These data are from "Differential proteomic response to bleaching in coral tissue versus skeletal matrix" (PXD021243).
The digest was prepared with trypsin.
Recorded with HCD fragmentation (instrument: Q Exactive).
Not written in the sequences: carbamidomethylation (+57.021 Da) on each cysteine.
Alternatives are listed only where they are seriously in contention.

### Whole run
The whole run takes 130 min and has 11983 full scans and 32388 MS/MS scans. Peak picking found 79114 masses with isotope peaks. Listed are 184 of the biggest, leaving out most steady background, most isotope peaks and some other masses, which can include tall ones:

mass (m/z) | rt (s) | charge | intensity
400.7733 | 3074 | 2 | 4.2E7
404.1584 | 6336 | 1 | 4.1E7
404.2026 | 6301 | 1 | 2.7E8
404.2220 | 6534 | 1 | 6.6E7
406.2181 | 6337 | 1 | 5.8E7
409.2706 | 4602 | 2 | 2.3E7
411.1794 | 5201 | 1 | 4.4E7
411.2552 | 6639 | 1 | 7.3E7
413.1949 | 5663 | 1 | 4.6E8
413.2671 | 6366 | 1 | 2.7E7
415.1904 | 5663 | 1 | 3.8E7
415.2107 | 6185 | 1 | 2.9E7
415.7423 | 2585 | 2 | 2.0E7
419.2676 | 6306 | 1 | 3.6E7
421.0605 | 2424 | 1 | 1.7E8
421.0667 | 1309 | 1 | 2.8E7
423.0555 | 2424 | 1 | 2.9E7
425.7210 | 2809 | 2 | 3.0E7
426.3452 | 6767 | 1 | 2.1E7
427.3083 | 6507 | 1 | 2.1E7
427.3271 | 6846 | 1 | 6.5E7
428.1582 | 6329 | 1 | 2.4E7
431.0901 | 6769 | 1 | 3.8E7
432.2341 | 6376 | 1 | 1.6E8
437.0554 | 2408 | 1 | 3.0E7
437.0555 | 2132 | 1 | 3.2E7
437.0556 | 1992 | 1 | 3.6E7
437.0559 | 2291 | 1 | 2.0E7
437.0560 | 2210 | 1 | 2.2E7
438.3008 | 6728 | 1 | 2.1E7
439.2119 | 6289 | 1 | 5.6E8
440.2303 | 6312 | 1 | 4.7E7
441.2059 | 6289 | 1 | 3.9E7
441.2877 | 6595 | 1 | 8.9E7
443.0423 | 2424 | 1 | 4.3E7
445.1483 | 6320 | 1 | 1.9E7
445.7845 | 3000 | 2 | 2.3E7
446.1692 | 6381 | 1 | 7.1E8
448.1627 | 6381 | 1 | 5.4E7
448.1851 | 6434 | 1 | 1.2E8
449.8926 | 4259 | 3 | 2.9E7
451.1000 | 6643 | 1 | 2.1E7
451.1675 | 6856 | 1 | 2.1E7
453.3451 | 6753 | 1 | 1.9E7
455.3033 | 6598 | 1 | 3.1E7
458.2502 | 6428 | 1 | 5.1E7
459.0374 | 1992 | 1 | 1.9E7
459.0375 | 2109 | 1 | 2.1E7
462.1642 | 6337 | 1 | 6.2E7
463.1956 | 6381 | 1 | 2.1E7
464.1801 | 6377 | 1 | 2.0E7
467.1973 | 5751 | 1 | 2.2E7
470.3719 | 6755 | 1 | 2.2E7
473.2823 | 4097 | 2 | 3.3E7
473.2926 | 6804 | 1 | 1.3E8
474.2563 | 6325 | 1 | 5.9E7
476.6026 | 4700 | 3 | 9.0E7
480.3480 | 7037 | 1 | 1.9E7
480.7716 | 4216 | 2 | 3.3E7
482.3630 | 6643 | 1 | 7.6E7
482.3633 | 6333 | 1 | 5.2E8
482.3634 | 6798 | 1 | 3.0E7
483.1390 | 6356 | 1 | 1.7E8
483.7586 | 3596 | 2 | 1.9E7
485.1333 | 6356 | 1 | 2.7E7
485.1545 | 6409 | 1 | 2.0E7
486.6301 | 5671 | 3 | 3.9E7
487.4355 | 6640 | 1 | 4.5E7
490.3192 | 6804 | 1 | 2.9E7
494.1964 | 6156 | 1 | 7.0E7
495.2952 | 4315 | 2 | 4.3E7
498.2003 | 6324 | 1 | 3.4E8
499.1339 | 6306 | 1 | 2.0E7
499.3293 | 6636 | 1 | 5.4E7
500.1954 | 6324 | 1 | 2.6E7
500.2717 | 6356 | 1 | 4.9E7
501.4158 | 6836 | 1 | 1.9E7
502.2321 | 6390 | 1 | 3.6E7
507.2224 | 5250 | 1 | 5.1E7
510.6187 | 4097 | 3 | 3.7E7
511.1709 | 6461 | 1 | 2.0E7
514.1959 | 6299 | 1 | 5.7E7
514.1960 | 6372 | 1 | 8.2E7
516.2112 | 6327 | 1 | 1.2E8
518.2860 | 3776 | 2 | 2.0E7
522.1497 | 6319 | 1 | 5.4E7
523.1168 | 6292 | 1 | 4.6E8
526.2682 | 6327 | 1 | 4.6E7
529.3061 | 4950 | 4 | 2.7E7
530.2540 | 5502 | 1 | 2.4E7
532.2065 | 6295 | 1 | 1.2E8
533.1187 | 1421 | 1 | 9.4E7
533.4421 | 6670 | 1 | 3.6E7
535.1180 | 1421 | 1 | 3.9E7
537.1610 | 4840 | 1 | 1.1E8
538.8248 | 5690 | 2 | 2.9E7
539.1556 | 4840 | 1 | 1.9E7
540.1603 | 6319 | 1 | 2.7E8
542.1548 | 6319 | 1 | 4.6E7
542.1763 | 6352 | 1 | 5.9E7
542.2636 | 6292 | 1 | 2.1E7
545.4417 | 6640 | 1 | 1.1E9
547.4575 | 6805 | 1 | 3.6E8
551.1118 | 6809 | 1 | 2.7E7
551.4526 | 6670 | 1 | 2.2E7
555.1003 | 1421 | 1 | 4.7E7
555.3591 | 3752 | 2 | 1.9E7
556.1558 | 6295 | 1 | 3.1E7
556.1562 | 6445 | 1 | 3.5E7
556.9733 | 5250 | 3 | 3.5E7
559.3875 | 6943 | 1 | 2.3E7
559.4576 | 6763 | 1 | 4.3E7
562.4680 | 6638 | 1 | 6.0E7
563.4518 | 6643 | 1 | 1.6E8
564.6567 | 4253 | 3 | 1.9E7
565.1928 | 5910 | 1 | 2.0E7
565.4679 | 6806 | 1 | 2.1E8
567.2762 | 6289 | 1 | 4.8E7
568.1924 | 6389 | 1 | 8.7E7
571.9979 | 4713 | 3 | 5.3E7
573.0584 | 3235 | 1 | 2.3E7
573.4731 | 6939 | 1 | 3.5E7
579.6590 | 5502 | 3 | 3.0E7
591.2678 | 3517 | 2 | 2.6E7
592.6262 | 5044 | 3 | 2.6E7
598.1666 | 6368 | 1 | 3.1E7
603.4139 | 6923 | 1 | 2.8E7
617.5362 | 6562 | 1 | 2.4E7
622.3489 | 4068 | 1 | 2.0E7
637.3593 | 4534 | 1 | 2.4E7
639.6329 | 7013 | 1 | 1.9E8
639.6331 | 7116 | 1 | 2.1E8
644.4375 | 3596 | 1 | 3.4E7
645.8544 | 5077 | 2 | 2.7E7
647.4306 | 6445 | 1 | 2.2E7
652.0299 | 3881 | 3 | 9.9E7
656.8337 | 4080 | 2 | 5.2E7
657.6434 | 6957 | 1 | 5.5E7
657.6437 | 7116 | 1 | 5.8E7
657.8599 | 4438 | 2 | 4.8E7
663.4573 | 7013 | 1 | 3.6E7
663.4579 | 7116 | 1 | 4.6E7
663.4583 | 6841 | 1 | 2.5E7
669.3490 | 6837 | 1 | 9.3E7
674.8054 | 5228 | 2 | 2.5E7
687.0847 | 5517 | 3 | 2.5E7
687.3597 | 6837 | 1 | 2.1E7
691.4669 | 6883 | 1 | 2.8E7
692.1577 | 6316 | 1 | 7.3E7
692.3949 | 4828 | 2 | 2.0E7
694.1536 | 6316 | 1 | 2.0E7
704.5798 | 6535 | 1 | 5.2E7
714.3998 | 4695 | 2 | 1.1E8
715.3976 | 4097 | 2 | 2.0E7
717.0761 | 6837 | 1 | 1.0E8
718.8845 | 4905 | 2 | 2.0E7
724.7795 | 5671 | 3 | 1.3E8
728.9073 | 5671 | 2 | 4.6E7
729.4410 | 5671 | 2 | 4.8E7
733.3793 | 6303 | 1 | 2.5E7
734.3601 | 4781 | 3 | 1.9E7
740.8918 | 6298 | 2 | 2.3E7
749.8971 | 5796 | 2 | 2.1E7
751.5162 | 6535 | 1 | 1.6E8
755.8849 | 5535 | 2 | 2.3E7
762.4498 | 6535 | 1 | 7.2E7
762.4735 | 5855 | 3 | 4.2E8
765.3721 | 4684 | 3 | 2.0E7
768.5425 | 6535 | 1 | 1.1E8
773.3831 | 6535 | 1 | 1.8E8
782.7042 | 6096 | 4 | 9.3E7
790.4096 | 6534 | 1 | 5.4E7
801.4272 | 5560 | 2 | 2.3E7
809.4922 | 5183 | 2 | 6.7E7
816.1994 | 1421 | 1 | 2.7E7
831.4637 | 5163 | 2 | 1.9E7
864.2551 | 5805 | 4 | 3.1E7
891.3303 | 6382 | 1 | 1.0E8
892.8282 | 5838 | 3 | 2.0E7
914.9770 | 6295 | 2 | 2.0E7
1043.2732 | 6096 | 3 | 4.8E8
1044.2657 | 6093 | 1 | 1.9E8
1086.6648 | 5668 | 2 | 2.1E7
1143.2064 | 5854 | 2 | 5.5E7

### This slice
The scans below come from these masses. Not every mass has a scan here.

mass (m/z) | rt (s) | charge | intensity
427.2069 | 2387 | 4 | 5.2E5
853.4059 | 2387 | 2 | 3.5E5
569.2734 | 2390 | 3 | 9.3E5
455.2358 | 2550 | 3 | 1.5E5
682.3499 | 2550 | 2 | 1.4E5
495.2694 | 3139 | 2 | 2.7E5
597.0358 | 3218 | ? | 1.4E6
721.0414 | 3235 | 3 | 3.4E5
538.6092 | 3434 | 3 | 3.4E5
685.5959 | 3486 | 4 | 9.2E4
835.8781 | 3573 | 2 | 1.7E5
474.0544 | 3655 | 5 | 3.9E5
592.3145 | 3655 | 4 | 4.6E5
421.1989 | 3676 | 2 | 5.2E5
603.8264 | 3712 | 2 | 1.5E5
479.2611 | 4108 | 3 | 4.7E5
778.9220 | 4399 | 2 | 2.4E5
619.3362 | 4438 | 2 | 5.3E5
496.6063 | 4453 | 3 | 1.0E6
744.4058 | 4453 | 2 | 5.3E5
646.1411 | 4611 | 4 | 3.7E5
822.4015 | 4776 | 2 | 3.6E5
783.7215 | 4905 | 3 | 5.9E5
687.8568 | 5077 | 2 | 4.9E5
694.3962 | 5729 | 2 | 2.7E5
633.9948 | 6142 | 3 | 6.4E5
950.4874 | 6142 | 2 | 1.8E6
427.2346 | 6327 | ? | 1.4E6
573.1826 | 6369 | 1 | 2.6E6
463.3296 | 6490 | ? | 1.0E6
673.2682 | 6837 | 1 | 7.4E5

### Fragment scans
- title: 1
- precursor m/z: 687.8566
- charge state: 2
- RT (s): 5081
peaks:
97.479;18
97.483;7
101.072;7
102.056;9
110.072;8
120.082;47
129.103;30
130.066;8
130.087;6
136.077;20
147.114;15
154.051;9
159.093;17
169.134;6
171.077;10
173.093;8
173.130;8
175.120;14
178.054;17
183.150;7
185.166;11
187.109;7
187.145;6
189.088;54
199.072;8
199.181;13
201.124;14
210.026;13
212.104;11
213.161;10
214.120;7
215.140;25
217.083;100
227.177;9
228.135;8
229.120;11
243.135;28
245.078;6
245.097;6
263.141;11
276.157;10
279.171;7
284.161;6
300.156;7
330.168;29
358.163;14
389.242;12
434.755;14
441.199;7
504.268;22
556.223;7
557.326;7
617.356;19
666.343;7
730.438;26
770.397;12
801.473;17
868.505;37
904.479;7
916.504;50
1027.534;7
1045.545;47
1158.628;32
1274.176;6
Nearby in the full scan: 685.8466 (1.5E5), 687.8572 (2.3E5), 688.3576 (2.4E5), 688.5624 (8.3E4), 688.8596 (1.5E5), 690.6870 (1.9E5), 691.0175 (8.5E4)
Proposed peptide: SELEDALIDLEK (prob. 0.99)
Peaks accounted for:
  102.06 Imm-E
  129.10 y1-H2O
  130.09 y1-NH3
  147.11 y1
  189.09 a2
  199.07 b2-H2O
  199.18 int(LI-CO)
  201.12 int(ID-CO)
  215.14 int(EL-CO)
  217.08 b2
  227.18 int(LI)
  229.12 int(ID)
  243.14 int(EL)
  245.08 int(ED)
  276.16 y2
  300.16 int(DAL)
  330.17 b3
  358.16 int(LED)
  389.24 y3
  441.20 b4-H2O
  504.27 y4
  556.22 b5-H2O
  617.36 y5
  730.44 y6
  801.47 y7
  916.50 y8
  1027.53 y9-H2O
  1045.55 y9
  1158.63 y10

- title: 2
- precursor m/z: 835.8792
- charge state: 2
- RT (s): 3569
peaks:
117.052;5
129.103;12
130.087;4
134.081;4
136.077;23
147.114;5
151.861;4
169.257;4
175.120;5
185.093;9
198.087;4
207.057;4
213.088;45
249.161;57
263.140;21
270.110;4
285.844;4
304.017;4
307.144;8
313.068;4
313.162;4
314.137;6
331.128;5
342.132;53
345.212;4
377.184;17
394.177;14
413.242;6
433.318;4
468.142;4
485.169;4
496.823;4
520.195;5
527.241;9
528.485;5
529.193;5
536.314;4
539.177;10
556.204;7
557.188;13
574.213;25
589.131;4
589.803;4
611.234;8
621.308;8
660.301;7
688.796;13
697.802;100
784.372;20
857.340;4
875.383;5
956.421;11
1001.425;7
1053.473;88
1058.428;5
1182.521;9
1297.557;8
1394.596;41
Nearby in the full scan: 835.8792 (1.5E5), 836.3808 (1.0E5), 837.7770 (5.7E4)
Proposed peptide: YVPEEPGDYNISCK (prob. 0.99)
Peaks accounted for:
  129.10 y1-H2O
  130.09 y1-NH3
  136.08 Imm-Y
  147.11 y1
  263.14 b2
  270.11 int(PGD)
  307.14 y2
  394.18 y3
  527.24 y9^2+
  621.31 y5
  660.30 int(PGDYNI)
  784.37 y6
  956.42 y8
  1053.47 y9
  1182.52 y10

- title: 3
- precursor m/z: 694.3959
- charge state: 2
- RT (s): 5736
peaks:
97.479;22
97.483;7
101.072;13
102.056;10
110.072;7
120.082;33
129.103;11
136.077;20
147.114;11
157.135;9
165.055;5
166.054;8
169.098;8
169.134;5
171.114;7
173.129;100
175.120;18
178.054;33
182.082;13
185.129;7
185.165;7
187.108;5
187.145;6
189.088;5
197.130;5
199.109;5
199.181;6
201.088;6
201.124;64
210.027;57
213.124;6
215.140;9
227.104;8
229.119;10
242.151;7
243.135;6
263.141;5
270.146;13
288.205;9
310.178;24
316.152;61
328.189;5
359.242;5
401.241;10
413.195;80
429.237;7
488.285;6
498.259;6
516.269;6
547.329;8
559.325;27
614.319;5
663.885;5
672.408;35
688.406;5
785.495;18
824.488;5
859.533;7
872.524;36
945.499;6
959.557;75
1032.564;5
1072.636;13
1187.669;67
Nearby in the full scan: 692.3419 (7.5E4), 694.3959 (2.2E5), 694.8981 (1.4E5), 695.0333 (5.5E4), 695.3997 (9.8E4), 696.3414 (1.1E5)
Proposed peptide: TVDISSLLAEAIR (prob. 0.99)
Peaks accounted for:
  102.06 Imm-E
  157.14 int(LA-CO)
  173.13 a2
  175.12 y1
  185.13 int(LA)
  201.09 int(AE)
  201.12 b2
  229.12 int(DI)
  288.21 y2
  316.15 b3
  328.19 int(VDI)
  359.24 y3
  401.24 a4
  429.24 b4
  488.29 y4
  498.26 b5-H2O
  516.27 b5
  559.33 y5
  672.41 y6
  785.50 y7
  872.52 y8
  959.56 y9
  1072.64 y10
  1187.67 y11

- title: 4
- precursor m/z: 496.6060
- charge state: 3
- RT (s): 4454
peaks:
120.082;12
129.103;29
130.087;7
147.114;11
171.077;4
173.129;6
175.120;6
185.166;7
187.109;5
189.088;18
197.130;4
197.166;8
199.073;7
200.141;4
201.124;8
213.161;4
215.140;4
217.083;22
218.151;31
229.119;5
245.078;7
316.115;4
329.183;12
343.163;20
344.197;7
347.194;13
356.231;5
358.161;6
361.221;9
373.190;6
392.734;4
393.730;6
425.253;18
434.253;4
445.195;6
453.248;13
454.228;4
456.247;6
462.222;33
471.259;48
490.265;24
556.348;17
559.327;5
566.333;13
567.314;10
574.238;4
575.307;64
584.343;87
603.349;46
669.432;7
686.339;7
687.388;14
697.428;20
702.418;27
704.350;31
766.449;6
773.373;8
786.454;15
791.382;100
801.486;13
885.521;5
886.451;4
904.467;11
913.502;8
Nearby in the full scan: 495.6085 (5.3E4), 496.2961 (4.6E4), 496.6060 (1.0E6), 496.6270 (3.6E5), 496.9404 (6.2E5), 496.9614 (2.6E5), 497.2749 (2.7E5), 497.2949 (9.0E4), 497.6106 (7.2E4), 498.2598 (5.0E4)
Proposed peptide: KINDLLSELDAEK (prob. 0.85); or KINDLLSELDEAK (prob. 0.15)
Peaks accounted for, assuming the first:
  129.10 y1-H2O
  130.09 y1-NH3
  147.11 y1
  173.13 int(LS-CO)
  189.09 int(SE-CO)
  199.07 int(SE-H2O)
  201.12 int(LS)
  217.08 int(SE)
  229.12 int(DL)
  316.12 int(DAE)
  329.18 y3-H2O
  343.16 int(IND)
  347.19 y3
  356.23 b3
  358.16 int(ELD)
  392.73 b7^2+
  445.20 y4-NH3
  453.25 b4-H2O
  454.23 b4-NH3
  456.25 int(INDL)
  462.22 y4
  471.26 b4
  556.35 a5
  566.33 b5-H2O
  567.31 b5-NH3
  575.31 y5
  584.34 b5
  669.43 a6
  686.34 y6-H2O
  697.43 b6
  704.35 y6
  766.45 b7-H2O
  773.37 y7-H2O
  791.38 y7
  886.45 y8-H2O
  904.47 y8
  913.50 b8

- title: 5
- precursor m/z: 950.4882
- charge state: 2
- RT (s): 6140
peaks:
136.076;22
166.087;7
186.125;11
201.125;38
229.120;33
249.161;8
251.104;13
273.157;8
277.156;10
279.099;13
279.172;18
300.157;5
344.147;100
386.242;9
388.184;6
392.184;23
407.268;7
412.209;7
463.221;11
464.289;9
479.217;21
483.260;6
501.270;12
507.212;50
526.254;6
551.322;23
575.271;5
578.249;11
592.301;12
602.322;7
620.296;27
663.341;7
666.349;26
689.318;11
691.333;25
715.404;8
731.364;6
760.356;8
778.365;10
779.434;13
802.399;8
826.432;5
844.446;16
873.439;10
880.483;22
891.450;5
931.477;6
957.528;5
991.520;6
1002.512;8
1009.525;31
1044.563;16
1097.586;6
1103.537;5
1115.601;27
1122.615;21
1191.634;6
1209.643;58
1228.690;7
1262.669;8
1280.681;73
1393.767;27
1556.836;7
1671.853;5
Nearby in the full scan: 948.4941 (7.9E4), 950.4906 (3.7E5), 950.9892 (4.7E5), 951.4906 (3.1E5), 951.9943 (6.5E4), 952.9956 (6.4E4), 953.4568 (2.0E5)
Proposed peptide: DLDYLASLETLDSGKLF (prob. 0.99)
Peaks accounted for:
  136.08 Imm-Y
  166.09 y1
  186.13 int(GK)
  201.13 a2
  229.12 b2
  249.16 int(YL-CO)
  251.10 int(DY-CO)
  273.16 int(SGK)
  277.16 int(YL)
  279.10 int(DY)
  279.17 y2
  344.15 b3
  386.24 int(SGKL)
  388.18 int(DSGK)
  392.18 int(LDY)
  407.27 y3
  463.22 int(DYLA)
  464.29 y4
  479.22 a4
  507.21 b4
  551.32 y5
  592.30 a5
  620.30 b5
  663.34 a6
  666.35 y6
  691.33 b6
  760.36 b7-H2O
  778.37 b7
  779.43 y7
  802.40 b15-H2O^2+
  873.44 b8-H2O
  880.48 y8
  891.45 b8
  991.52 y9-H2O
  1009.53 y9
  1103.54 b10-H2O
  1122.62 y10
  1191.63 y11-H2O
  1209.64 y11
  1262.67 y12-H2O
  1280.68 y12
  1393.77 y13
  1556.84 y14
  1671.85 y15

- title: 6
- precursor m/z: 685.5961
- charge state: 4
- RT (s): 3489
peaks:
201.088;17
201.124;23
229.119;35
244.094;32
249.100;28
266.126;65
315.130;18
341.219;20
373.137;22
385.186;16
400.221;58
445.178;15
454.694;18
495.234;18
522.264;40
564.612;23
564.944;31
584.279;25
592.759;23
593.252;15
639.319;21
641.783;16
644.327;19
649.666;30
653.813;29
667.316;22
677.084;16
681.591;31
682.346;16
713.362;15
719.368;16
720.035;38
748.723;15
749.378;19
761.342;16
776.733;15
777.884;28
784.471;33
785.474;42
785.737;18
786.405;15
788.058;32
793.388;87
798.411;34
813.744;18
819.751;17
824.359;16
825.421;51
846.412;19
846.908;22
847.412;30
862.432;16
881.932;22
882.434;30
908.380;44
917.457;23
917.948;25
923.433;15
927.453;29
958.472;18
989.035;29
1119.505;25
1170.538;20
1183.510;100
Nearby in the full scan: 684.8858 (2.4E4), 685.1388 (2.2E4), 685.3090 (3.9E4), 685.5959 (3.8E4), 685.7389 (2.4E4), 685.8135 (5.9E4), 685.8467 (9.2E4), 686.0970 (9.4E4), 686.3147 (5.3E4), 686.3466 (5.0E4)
Proposed peptide: HQLVEADIAAHEDRITDLQAQTQH (prob. 0.90)
Peaks accounted for:
  249.10 b2-NH3
  266.13 b2
  341.22 int(QLV)
  385.19 y3
  495.23 y4-H2O
  564.61 y14^3+
  564.94 y14^3+ M+1
  584.28 y5
  649.67 y17^3+
  713.36 y12^2+
  719.37 b19^3+
  777.88 y13^2+
  785.74 b21^3+
  793.39 b7
  825.42 y7
  846.41 y14^2+
  846.91 y14^2+ M+1
  847.41 y14^2+ M+2
  881.93 y15^2+
  882.43 y15^2+ M+1
  917.46 y16^2+
  923.43 y8-NH3

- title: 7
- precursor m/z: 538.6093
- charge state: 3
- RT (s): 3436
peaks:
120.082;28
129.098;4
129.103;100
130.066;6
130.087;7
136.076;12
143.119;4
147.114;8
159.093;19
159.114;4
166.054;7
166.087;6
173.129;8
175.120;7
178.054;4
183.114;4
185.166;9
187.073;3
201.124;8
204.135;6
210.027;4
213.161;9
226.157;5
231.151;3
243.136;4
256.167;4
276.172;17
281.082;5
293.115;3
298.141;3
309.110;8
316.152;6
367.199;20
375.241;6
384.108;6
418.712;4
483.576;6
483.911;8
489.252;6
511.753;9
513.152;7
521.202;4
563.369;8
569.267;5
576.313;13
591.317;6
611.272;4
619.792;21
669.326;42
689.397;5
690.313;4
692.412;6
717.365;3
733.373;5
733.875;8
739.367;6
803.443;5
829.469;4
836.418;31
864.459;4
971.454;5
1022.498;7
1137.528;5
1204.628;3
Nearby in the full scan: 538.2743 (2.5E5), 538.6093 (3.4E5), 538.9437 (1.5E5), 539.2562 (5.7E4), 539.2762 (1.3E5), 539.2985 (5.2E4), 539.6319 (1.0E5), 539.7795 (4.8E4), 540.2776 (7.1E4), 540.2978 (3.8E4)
Proposed peptide: FKVTDWPKEDYGK selected as M+1 (prob. 0.99)
Peaks accounted for:
  120.08 Imm-F
  129.10 y1-H2O
  130.09 y1-NH3
  136.08 Imm-Y
  147.11 y1
  159.09 Imm-W
  173.13 int(VT-CO)
  183.11 int(VT-H2O)
  201.12 int(VT)
  204.14 y2
  226.16 int(PK)
  276.17 b2
  298.14 int(VTD-H2O)
  316.15 int(VTD)
  367.20 y3
  375.24 b3
  418.71 y7^2+
  489.25 y12^3+
  511.75 y8^2+
  569.27 y9^2+
  591.32 b5
  611.27 y5
  619.79 y10^2+
  669.33 y11^2+
  690.31 int(PKEDYG)
  733.37 y12^2+
  733.88 y12^2+ M+1
  739.37 y6
  836.42 y7
  1022.50 y8
  1137.53 y9

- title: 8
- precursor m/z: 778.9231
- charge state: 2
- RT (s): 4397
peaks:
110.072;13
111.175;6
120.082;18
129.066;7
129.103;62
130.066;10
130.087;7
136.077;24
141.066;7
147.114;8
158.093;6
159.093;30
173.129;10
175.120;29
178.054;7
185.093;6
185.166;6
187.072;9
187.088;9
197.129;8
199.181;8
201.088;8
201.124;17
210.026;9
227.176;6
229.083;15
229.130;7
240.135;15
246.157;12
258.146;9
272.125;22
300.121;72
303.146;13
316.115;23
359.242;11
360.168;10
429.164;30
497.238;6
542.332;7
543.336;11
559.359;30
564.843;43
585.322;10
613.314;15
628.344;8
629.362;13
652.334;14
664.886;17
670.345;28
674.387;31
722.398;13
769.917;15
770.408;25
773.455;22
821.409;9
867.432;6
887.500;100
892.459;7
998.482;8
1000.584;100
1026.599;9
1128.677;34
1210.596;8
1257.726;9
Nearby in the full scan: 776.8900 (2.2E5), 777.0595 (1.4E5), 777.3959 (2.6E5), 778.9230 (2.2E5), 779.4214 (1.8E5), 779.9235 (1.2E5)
Proposed peptide: (ac)-ADAEKLNVDSIIAR (prob. 0.99)
Peaks accounted for:
  158.09 y1-NH3
  173.13 int(SI-CO)
  175.12 y1
  187.07 int(DA)
  199.18 int(II-CO)
  201.09 a2
  201.12 int(SI)
  227.18 int(II)
  229.08 b2
  229.13 y2-NH3
  240.14 int(EK-H2O)
  246.16 y2
  258.15 int(EK)
  272.13 a3
  300.12 b3
  316.12 int(DAE)
  359.24 y3
  429.16 b4
  542.33 y5-NH3
  559.36 y5
  564.84 y10^2+
  629.36 y11^2+
  652.33 b6-H2O
  664.89 y12^2+
  670.35 b6
  674.39 y6
  722.40 y13^2+
  769.92 parent-H2O^2+
  770.41 parent-NH3^2+
  773.46 y7
  887.50 y8
  998.48 b9
  1000.58 y9
  1128.68 y10
  1257.73 y11

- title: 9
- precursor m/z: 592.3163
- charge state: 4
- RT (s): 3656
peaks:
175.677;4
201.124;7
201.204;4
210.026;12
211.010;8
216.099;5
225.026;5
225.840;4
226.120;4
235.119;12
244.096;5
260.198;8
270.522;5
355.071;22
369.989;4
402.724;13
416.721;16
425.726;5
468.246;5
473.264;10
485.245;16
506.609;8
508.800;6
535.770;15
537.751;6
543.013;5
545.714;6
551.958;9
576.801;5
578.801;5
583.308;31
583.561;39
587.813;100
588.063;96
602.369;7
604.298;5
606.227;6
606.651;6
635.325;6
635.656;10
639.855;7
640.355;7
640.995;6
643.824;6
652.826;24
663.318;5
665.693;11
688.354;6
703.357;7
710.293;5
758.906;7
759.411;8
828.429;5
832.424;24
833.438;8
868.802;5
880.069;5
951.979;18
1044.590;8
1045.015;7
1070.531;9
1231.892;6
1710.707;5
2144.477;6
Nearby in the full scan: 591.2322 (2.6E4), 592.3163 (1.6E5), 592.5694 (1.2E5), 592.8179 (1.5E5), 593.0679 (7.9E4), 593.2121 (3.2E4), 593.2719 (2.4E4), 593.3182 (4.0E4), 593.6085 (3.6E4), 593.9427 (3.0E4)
Proposed peptide: EDKLQVHLVPHTHDDVGWLK (prob. 0.99)
Peaks accounted for:
  235.12 b4-NH3^2+
  260.20 y2
  425.73 b7^2+
  468.25 b4-H2O
  473.26 b8-H2O^2+
  485.25 y8^2+
  535.77 y9^2+
  551.96 y14^3+
  587.81 parent-H2O^4+
  588.06 parent-NH3^4+
  602.37 y5
  604.30 y10^2+
  639.86 b11-H2O^2+
  640.36 b11-H2O^2+ M+1
  641.00 b17^3+
  643.82 y11-H2O^2+
  652.83 y11^2+
  758.91 y13^2+
  759.41 y13^2+ M+1
  832.42 y7
  951.98 b17-H2O^2+
  1044.59 b9-H2O
  1045.02 b18-H2O^2+
  1070.53 y9

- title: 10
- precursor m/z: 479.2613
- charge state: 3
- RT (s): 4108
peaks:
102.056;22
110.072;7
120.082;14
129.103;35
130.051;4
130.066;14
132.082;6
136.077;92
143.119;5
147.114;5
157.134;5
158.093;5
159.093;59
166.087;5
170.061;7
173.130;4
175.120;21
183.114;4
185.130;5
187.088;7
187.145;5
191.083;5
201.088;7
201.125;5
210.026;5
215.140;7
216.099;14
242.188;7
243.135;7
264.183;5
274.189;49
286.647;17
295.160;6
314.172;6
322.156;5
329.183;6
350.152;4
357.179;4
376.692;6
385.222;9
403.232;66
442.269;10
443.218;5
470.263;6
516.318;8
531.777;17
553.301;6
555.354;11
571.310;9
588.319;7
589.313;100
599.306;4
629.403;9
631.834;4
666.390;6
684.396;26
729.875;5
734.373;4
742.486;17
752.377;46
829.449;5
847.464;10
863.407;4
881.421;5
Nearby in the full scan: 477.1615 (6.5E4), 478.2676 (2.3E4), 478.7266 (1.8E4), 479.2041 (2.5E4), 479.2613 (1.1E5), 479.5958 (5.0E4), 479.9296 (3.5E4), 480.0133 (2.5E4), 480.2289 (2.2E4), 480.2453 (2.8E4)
Proposed peptide: LKAELEYWEVR (prob. 0.98)
Peaks accounted for:
  102.06 Imm-E
  136.08 Imm-Y
  158.09 y1-NH3
  159.09 Imm-W
  175.12 y1
  201.09 int(AE)
  215.14 int(EL-CO)
  242.19 b2
  243.14 int(EL)
  274.19 y2
  286.65 y4-NH3^2+
  295.16 y4^2+
  314.17 int(AEL)
  322.16 int(YW-CO)
  329.18 int(KAE)
  350.15 int(YW)
  376.69 y5^2+
  385.22 y3-H2O
  403.23 y3
  442.27 b4
  443.22 int(AELE)
  555.35 b5
  589.31 y4
  666.39 b6-H2O
  684.40 b6
  734.37 y5-H2O
  752.38 y5
  829.45 b7-H2O
  847.46 b7
  863.41 y6-H2O
  881.42 y6

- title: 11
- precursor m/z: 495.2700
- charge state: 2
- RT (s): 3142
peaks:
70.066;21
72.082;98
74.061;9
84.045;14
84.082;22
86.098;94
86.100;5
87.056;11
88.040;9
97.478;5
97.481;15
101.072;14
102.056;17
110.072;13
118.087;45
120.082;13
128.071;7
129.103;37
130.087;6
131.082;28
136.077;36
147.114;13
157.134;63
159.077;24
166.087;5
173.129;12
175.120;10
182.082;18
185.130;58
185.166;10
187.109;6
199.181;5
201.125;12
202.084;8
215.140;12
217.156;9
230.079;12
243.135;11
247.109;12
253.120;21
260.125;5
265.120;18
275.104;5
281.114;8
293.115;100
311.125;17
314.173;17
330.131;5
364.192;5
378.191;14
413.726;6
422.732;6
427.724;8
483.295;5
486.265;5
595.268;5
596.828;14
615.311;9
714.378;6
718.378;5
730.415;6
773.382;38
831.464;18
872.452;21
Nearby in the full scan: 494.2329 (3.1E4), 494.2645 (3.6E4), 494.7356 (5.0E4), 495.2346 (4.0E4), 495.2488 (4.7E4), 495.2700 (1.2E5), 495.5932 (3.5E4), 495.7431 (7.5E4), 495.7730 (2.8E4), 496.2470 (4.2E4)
Proposed peptide: SATLRDEVV (prob. 0.90)
Peaks accounted for:
  72.08 Imm-V
  74.06 Imm-T
  84.05 Imm-E-H2O
  86.10 Imm-L/I
  88.04 Imm-D
  102.06 Imm-E
  118.09 y1
  131.08 a2
  159.08 b2
  217.16 y2
  260.13 b3
  378.19 b7-H2O^2+
  427.72 b8-H2O^2+
  486.27 parent-H2O^2+
  730.42 y6
  773.38 b7
  831.46 y7
  872.45 b8

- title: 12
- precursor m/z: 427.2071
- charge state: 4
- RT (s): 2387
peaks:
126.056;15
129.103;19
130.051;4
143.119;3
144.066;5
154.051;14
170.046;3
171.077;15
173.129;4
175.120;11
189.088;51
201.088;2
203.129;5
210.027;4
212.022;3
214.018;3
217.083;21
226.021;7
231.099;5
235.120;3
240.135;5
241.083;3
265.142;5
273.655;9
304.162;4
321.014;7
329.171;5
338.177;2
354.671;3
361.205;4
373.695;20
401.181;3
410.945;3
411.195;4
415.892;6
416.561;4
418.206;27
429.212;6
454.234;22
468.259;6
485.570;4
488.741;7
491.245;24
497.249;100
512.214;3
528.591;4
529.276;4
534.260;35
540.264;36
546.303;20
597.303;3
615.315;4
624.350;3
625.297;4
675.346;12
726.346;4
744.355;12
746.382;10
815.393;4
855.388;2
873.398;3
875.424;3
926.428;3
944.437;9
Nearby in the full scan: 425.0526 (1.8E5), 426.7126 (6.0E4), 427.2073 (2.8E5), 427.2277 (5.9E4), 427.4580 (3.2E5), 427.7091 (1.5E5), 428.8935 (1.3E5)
Proposed peptide: SEEDRLTEAEKNER (prob. 0.99)
Peaks accounted for:
  175.12 y1
  189.09 a2
  201.09 int(EA)
  217.08 b2
  231.10 int(TE)
  265.14 y4-NH3^2+
  273.66 y4^2+
  304.16 y2
  329.17 y5-H2O^2+
  338.18 y5^2+
  373.70 y6^2+
  401.18 y3-NH3
  415.89 y10^3+
  418.21 y3
  429.21 y7-H2O^2+
  454.23 y11^3+
  488.74 y8^2+
  497.25 y12^3+
  529.28 y4-NH3
  540.26 y13^3+
  546.30 y4
  675.35 y5
  746.38 y6
  875.42 y7

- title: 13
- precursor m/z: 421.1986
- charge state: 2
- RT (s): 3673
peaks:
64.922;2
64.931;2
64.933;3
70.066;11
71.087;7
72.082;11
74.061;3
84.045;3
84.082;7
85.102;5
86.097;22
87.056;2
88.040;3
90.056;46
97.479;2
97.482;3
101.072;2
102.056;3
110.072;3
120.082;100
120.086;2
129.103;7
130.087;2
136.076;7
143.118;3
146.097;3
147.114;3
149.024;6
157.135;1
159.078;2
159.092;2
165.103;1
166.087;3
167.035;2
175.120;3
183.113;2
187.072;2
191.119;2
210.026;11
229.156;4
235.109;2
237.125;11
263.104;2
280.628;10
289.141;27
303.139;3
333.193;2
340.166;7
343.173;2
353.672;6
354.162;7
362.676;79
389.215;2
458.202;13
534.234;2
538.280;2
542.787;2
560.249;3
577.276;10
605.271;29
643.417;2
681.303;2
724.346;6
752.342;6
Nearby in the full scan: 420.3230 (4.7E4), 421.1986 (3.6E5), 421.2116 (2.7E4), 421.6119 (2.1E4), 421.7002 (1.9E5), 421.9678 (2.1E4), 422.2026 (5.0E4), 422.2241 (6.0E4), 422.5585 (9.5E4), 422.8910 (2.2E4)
Proposed peptide: ADRDFFA (prob. 0.90)
Peaks accounted for:
  88.04 Imm-D
  90.06 y1
  120.08 Imm-F
  159.08 a2
  187.07 b2
  237.13 y2
  303.14 b5^2+
  343.17 b3
  458.20 b4
  534.23 int(DRDF)
  577.28 a5
  605.27 b5
  724.35 a6
  752.34 b6

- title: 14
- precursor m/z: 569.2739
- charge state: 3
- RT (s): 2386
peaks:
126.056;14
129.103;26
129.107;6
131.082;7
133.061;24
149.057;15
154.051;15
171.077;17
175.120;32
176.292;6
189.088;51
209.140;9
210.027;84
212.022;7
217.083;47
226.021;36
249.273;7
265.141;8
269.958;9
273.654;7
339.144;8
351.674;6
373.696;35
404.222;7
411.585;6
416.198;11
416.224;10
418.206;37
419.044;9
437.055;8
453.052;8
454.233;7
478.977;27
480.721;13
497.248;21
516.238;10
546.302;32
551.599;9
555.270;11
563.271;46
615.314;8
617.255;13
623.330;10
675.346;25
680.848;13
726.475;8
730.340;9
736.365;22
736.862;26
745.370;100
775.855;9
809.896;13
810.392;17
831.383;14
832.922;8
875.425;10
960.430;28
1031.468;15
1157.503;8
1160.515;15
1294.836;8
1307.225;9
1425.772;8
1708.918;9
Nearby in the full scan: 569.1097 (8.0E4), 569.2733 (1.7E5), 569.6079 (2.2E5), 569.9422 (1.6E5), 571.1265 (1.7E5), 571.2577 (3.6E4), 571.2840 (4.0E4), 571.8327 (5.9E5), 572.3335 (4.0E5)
The same neutral mass as scan 12, in a different charge state and at about the same time. The peaks in common include scan 12's y3, y4, y4^2+, y5, y6^2+, y7, y11^3+ and y12^3+.
Proposed peptide: SEEDRLTEAEKNER (prob. 0.99)
Peaks accounted for:
  175.12 y1
  189.09 a2
  217.08 b2
  265.14 y4-NH3^2+
  273.65 y4^2+
  373.70 y6^2+
  416.20 b7^2+
  418.21 y3
  454.23 y11^3+
  480.72 b8^2+
  497.25 y12^3+
  516.24 b9^2+
  546.30 y4
  563.27 parent-H2O^3+
  617.26 b5
  623.33 y10^2+
  675.35 y5
  680.85 y11^2+
  730.34 b6
  736.37 y12-H2O^2+
  736.86 y12-NH3^2+
  745.37 y12^2+
  809.90 y13^2+
  810.39 y13^2+ M+1
  831.38 b7
  875.43 y7
  960.43 b8
  1031.47 b9
  1160.52 b10

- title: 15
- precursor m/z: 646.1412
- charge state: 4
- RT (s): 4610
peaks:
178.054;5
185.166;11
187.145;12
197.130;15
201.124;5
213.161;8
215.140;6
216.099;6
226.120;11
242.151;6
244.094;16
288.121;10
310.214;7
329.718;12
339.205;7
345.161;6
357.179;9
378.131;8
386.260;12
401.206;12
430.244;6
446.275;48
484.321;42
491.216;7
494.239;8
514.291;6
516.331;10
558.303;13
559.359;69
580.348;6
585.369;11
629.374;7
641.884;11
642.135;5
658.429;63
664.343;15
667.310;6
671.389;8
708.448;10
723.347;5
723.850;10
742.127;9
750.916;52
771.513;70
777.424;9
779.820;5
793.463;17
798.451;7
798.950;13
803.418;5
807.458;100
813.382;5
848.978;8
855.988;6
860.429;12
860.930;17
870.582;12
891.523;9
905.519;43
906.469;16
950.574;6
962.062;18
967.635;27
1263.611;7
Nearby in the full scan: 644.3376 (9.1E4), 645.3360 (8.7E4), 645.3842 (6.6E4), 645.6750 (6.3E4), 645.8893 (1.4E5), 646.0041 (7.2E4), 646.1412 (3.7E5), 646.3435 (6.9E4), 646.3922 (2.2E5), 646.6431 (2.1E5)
Proposed peptide: NELHGLLEKPQLAGIPVLVLGNKK selected as M+1 (prob. 0.99)
Peaks accounted for:
  185.17 int(VL-CO)
  197.13 int(PV)
  213.16 int(VL)
  216.10 a2
  226.12 int(PQ)
  242.15 int(QL)
  244.09 b2
  310.21 int(IPV)
  329.72 y6^2+
  339.21 int(PQL)
  357.18 b3
  386.26 y7^2+
  446.28 y4
  484.32 y9^2+
  494.24 b4
  516.33 y15^3+
  559.36 y5
  580.35 int(PQLAGI)
  658.43 y6
  664.34 b6
  742.13 y21^3+
  750.92 b14^2+
  771.51 y7
  777.42 b7
  779.82 y22^3+
  798.45 b15-H2O^2+
  798.95 b15-NH3^2+
  807.46 b15^2+
  855.99 b16^2+
  870.58 y8
  905.52 b17^2+
  906.47 b8
  962.06 b18^2+
  967.64 y9

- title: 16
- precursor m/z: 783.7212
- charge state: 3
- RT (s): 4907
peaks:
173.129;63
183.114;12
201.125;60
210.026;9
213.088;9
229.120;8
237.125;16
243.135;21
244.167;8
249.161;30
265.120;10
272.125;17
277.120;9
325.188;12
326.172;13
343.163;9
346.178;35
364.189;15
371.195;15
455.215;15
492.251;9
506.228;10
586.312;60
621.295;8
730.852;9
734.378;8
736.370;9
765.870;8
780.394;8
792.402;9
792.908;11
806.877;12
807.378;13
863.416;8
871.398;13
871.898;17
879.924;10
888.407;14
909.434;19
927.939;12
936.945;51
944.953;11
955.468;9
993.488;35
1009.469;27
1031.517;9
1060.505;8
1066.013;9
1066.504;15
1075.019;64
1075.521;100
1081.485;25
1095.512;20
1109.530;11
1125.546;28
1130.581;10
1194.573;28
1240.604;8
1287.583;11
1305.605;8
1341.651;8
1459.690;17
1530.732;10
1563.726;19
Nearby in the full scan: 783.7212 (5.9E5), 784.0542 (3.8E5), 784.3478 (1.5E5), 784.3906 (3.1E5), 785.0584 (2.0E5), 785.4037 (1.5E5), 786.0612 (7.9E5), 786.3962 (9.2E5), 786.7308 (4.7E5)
Proposed peptide: VTYINDLAHQLGDEGHPDIEL (prob. 0.99)
Peaks accounted for:
  173.13 a2
  183.11 b2-H2O
  201.13 b2
  213.09 int(PD)
  229.12 int(DL)
  237.13 int(TY-CO)
  243.14 y2-H2O
  265.12 int(TY)
  326.17 int(PDI)
  343.16 int(IND)
  346.18 b3-H2O
  364.19 b3
  455.22 int(PDIE)
  492.25 int(TYIN)
  506.23 int(YIND)
  586.31 y5
  765.87 y14^2+
  780.39 y7
  879.92 y16^2+
  909.43 y8
  927.94 y17-H2O^2+
  936.95 y17^2+
  993.49 y18^2+
  1066.01 y19-H2O^2+
  1066.50 y19-NH3^2+
  1075.02 y19^2+
  1075.52 y19^2+ M+1
  1081.49 y10
  1109.53 b20^2+
  1125.55 y20^2+
  1194.57 y11
  1305.61 y12-NH3
  1459.69 y13
  1530.73 y14

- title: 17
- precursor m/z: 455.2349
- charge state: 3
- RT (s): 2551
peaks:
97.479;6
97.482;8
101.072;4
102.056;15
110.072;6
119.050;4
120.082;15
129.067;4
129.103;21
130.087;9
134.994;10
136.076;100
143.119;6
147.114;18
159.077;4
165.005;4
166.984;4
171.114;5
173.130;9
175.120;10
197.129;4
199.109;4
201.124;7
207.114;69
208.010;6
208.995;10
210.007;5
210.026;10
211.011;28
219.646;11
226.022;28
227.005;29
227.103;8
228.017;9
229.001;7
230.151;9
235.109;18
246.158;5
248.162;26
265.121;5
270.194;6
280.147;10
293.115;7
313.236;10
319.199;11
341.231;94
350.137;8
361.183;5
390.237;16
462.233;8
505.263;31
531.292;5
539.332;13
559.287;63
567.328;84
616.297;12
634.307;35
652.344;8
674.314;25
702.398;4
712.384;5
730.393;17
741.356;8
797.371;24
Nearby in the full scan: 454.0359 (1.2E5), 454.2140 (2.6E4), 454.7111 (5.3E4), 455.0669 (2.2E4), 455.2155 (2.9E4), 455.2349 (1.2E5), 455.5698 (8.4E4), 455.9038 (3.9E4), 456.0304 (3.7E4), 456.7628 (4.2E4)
Proposed peptide: RLAPEYEDAATK (prob. 0.99)
Peaks accounted for:
  102.06 Imm-E
  129.10 y1-H2O
  130.09 y1-NH3
  136.08 Imm-Y
  147.11 y1
  199.11 int(PE-CO)
  219.65 b4^2+
  227.10 int(PE)
  230.15 y2-H2O
  248.16 y2
  265.12 int(EY-CO)
  270.19 b2
  293.12 int(EY)
  313.24 a3
  319.20 y3
  341.23 b3
  390.24 y4
  505.26 y5
  539.33 a5
  567.33 b5
  616.30 y6-H2O
  634.31 y6
  702.40 a6
  712.38 b6-H2O
  730.39 b6
  797.37 y7

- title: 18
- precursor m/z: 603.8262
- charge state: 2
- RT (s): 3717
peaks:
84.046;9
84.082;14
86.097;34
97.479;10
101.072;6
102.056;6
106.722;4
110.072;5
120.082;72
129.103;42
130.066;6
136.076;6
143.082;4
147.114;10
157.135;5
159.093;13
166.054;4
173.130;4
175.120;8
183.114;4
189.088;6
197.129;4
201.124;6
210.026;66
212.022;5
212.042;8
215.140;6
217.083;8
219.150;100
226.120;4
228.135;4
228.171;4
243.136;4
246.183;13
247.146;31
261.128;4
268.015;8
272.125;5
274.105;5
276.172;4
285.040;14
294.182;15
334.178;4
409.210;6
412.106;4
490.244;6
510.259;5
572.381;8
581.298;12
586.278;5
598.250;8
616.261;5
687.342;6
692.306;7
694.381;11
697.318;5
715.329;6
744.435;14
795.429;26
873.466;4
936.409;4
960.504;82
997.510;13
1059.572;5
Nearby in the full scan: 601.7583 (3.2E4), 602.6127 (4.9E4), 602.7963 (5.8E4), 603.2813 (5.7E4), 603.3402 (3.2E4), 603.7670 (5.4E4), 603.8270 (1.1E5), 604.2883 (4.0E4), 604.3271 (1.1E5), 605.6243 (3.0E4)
Proposed peptide: no peptide assigned

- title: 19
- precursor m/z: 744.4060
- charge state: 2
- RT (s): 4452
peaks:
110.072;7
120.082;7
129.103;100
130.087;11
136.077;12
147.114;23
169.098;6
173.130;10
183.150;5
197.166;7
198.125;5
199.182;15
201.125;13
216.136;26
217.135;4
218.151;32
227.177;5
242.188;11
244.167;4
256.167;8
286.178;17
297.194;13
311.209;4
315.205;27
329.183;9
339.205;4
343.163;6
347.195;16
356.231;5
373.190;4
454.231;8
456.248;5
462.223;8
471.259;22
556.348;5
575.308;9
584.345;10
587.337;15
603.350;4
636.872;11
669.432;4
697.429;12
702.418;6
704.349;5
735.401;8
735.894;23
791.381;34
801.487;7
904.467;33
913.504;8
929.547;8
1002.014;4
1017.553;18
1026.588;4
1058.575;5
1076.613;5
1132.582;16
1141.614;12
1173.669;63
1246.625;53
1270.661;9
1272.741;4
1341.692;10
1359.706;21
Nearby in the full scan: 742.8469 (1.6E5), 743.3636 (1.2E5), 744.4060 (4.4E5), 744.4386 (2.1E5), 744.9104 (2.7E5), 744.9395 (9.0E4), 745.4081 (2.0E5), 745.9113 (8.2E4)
The same neutral mass as scan 4, at another charge and at about the same time. The peaks in common include scan 4's b8, y1, y3, y4, y5, y6, y7 and y8.
Proposed peptide: KINDLLSELDAEK (prob. 0.50); or KINDLLSELDEAK (prob. 0.45)
Peaks accounted for, assuming the first:
  129.10 y1-H2O
  130.09 y1-NH3
  147.11 y1
  173.13 int(LS-CO)
  199.18 int(LL-CO)
  201.13 int(LS)
  227.18 int(LL)
  242.19 b2
  329.18 y3-H2O
  339.21 b3-NH3
  343.16 int(IND)
  347.20 y3
  356.23 b3
  454.23 b4-NH3
  456.25 int(INDL)
  462.22 y4
  471.26 b4
  556.35 a5
  575.31 y5
  584.35 b5
  669.43 a6
  697.43 b6
  704.35 y6
  735.40 parent-H2O^2+
  735.89 parent-NH3^2+
  791.38 y7
  904.47 y8
  913.50 b8
  1017.55 y9
  1026.59 b9
  1132.58 y10
  1141.61 b10
  1246.63 y11
  1341.69 b12
  1359.71 y12

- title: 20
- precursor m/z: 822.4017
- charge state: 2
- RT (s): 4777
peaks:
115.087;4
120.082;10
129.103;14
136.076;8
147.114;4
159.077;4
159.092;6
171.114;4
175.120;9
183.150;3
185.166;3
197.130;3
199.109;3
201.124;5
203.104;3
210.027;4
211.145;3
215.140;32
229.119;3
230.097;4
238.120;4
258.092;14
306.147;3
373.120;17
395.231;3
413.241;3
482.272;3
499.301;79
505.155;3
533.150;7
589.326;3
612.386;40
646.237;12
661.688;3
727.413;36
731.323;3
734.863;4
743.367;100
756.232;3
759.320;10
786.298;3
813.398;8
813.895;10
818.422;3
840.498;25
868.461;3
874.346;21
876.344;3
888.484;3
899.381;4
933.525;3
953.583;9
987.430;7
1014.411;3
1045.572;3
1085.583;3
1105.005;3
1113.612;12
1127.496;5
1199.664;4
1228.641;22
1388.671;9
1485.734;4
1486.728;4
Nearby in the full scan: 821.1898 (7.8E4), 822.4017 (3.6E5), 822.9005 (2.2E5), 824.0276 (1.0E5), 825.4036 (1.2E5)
Proposed peptide: GTPCDCLLDIPNLR (prob. 0.99)
Peaks accounted for:
  159.08 b2
  171.11 int(TP-CO)
  175.12 y1
  183.15 int(IP-CO)
  199.11 int(TP)
  201.12 int(LD-CO)
  211.15 int(IP)
  229.12 int(LD)
  230.10 int(PC-CO)
  238.12 b3-H2O
  258.09 int(PC)
  373.12 int(PCD)
  482.27 y4-NH3
  499.30 y4
  533.15 int(PCDC)
  612.39 y5
  646.24 int(PCDCL)
  727.41 y6
  743.37 y12^2+
  759.32 int(PCDCLL)
  786.30 b7-H2O
  813.40 parent-H2O^2+
  813.90 parent-NH3^2+
  840.50 y7
  899.38 b8-H2O
  953.58 y8
  1014.41 b9-H2O
  1113.61 y9
  1127.50 b10-H2O
  1228.64 y10
  1388.67 y11
  1485.73 y12
  1486.73 y12 M+1

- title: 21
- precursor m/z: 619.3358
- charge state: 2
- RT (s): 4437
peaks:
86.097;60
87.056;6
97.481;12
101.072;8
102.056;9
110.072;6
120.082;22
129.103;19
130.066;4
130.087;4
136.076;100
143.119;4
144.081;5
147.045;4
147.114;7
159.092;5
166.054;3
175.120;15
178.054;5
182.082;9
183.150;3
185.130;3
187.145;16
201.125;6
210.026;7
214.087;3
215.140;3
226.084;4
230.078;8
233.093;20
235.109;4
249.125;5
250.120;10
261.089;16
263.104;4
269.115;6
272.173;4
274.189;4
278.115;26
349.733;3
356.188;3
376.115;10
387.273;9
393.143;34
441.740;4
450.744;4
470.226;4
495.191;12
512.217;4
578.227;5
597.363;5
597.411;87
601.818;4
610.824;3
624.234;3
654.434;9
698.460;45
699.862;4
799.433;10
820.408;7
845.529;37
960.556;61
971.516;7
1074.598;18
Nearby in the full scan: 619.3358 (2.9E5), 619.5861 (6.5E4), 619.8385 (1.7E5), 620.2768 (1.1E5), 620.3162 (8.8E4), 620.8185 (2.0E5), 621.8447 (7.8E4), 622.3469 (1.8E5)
Proposed peptide: YNDFTPILVR (prob. 0.99)
Peaks accounted for:
  86.10 Imm-L/I
  87.06 Imm-N
  120.08 Imm-F
  136.08 Imm-Y
  175.12 y1
  230.08 int(ND)
  235.11 int(DF-CO)
  249.13 int(FT)
  250.12 a2
  261.09 b2-NH3
  263.10 int(DF)
  274.19 y2
  278.12 b2
  349.73 y6^2+
  376.12 b3-NH3
  387.27 y3
  393.14 b3
  597.41 y5
  610.82 parent-NH3^2+
  624.23 b5-NH3
  698.46 y6
  845.53 y7
  960.56 y8
  1074.60 y9

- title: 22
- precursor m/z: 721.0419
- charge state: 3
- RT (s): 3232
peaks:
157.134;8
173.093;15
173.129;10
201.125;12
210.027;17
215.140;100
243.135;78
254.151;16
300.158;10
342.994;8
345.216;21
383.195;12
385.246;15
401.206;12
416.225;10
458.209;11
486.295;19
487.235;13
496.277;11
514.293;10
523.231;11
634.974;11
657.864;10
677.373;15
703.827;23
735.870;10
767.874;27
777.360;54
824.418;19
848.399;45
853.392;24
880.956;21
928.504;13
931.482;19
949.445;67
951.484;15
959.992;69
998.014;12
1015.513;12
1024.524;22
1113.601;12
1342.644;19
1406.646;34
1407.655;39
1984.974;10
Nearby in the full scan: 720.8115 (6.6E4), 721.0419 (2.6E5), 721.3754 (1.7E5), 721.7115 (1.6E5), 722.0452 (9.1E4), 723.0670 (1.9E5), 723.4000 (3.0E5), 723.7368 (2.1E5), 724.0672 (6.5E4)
Proposed peptide: LEGTLLKPNM(ox)VTAGQSCPTK (prob. 0.98)
Peaks accounted for:
  173.09 int(TA)
  173.13 int(VT-CO)
  201.13 int(VT)
  215.14 a2
  243.14 b2
  300.16 b3
  345.22 y3
  383.20 b4-H2O
  385.25 int(GTLL)
  401.21 b4
  458.21 int(PNM(ox)V)
  486.30 a5
  487.24 y4-H2O
  496.28 b5-H2O
  514.29 b5
  703.83 y13^2+
  735.87 y14-CH4SO^2+
  767.87 y14^2+
  777.36 y7
  824.42 y15^2+
  848.40 y8
  880.96 y16^2+
  931.48 y17^2+
  949.45 y9
  951.48 y18-NH3^2+
  959.99 y18^2+
  1015.51 y19-H2O^2+
  1024.52 y19^2+
  1113.60 b10
  1342.64 y13-CH4SO
  1406.65 y13
  1407.66 y13 M+1

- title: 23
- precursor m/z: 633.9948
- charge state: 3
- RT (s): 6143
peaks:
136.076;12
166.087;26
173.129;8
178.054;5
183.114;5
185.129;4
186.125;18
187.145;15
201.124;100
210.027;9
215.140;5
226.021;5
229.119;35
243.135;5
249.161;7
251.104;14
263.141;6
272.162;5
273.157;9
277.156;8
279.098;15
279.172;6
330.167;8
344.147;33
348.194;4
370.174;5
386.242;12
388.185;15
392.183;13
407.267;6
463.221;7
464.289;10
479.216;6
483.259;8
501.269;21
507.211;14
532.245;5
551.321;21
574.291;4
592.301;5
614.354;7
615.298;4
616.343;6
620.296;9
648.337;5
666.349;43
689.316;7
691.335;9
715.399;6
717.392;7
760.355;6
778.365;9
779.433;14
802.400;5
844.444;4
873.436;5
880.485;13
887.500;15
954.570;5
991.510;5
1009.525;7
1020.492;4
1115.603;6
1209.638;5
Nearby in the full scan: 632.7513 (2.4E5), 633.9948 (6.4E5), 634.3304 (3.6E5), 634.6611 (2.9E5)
The same neutral mass as scan 5, in a different charge state and at about the same time. Recurring here: that scan's y3, y4, y5, y6, y7, y8, y9 and y11.
Proposed peptide: DLDYLASLETLDSGKLF (prob. 0.99)
Peaks accounted for:
  136.08 Imm-Y
  166.09 y1
  185.13 int(LA)
  186.13 int(GK)
  187.15 int(TL-CO)
  201.12 a2
  215.14 int(TL)
  229.12 b2
  243.14 int(LE)
  249.16 int(YL-CO)
  251.10 int(DY-CO)
  272.16 int(LAS)
  273.16 int(SGK)
  277.16 int(YL)
  279.10 int(DY)
  279.17 y2
  330.17 int(SLE)
  344.15 b3
  348.19 int(YLA)
  386.24 int(SGKL)
  388.19 int(DSGK)
  392.18 int(LDY)
  407.27 y3
  463.22 int(DYLA)
  464.29 y4
  479.22 a4
  507.21 b4
  551.32 y5
  592.30 a5
  620.30 b5
  648.34 y6-H2O
  666.35 y6
  691.34 b6
  760.36 b7-H2O
  778.37 b7
  779.43 y7
  802.40 b15-H2O^2+
  873.44 b8-H2O
  880.49 y8
  991.51 y9-H2O
  1009.53 y9
  1020.49 b9
  1209.64 y11

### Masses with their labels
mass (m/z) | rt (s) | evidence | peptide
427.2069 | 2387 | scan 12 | SEEDRLTEAEKNER
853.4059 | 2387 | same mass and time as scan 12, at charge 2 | SEEDRLTEAEKNER
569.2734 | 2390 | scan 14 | SEEDRLTEAEKNER
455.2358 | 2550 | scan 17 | RLAPEYEDAATK
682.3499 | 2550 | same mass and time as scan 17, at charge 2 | RLAPEYEDAATK
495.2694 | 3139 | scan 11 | SATLRDEVV
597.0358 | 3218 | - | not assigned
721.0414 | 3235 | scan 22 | LEGTLLKPNM(ox)VTAGQSCPTK
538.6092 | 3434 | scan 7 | FKVTDWPKEDYGK selected as M+1
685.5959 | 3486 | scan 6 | HQLVEADIAAHEDRITDLQAQTQH
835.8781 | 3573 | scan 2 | YVPEEPGDYNISCK
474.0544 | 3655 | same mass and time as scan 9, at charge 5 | EDKLQVHLVPHTHDDVGWLK
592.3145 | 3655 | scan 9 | EDKLQVHLVPHTHDDVGWLK
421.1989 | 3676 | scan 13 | ADRDFFA
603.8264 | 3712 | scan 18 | not assigned
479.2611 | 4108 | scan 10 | LKAELEYWEVR
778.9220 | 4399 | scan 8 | (ac)-ADAEKLNVDSIIAR
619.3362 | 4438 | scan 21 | YNDFTPILVR
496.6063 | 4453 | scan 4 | KINDLLSELDAEK
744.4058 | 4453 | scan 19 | KINDLLSELDAEK (uncertain)
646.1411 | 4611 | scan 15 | NELHGLLEKPQLAGIPVLVLGNKK selected as M+1
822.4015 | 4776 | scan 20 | GTPCDCLLDIPNLR
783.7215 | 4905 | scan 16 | VTYINDLAHQLGDEGHPDIEL
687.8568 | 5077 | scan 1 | SELEDALIDLEK
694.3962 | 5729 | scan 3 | TVDISSLLAEAIR
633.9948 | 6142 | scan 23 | DLDYLASLETLDSGKLF
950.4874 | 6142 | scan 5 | DLDYLASLETLDSGKLF
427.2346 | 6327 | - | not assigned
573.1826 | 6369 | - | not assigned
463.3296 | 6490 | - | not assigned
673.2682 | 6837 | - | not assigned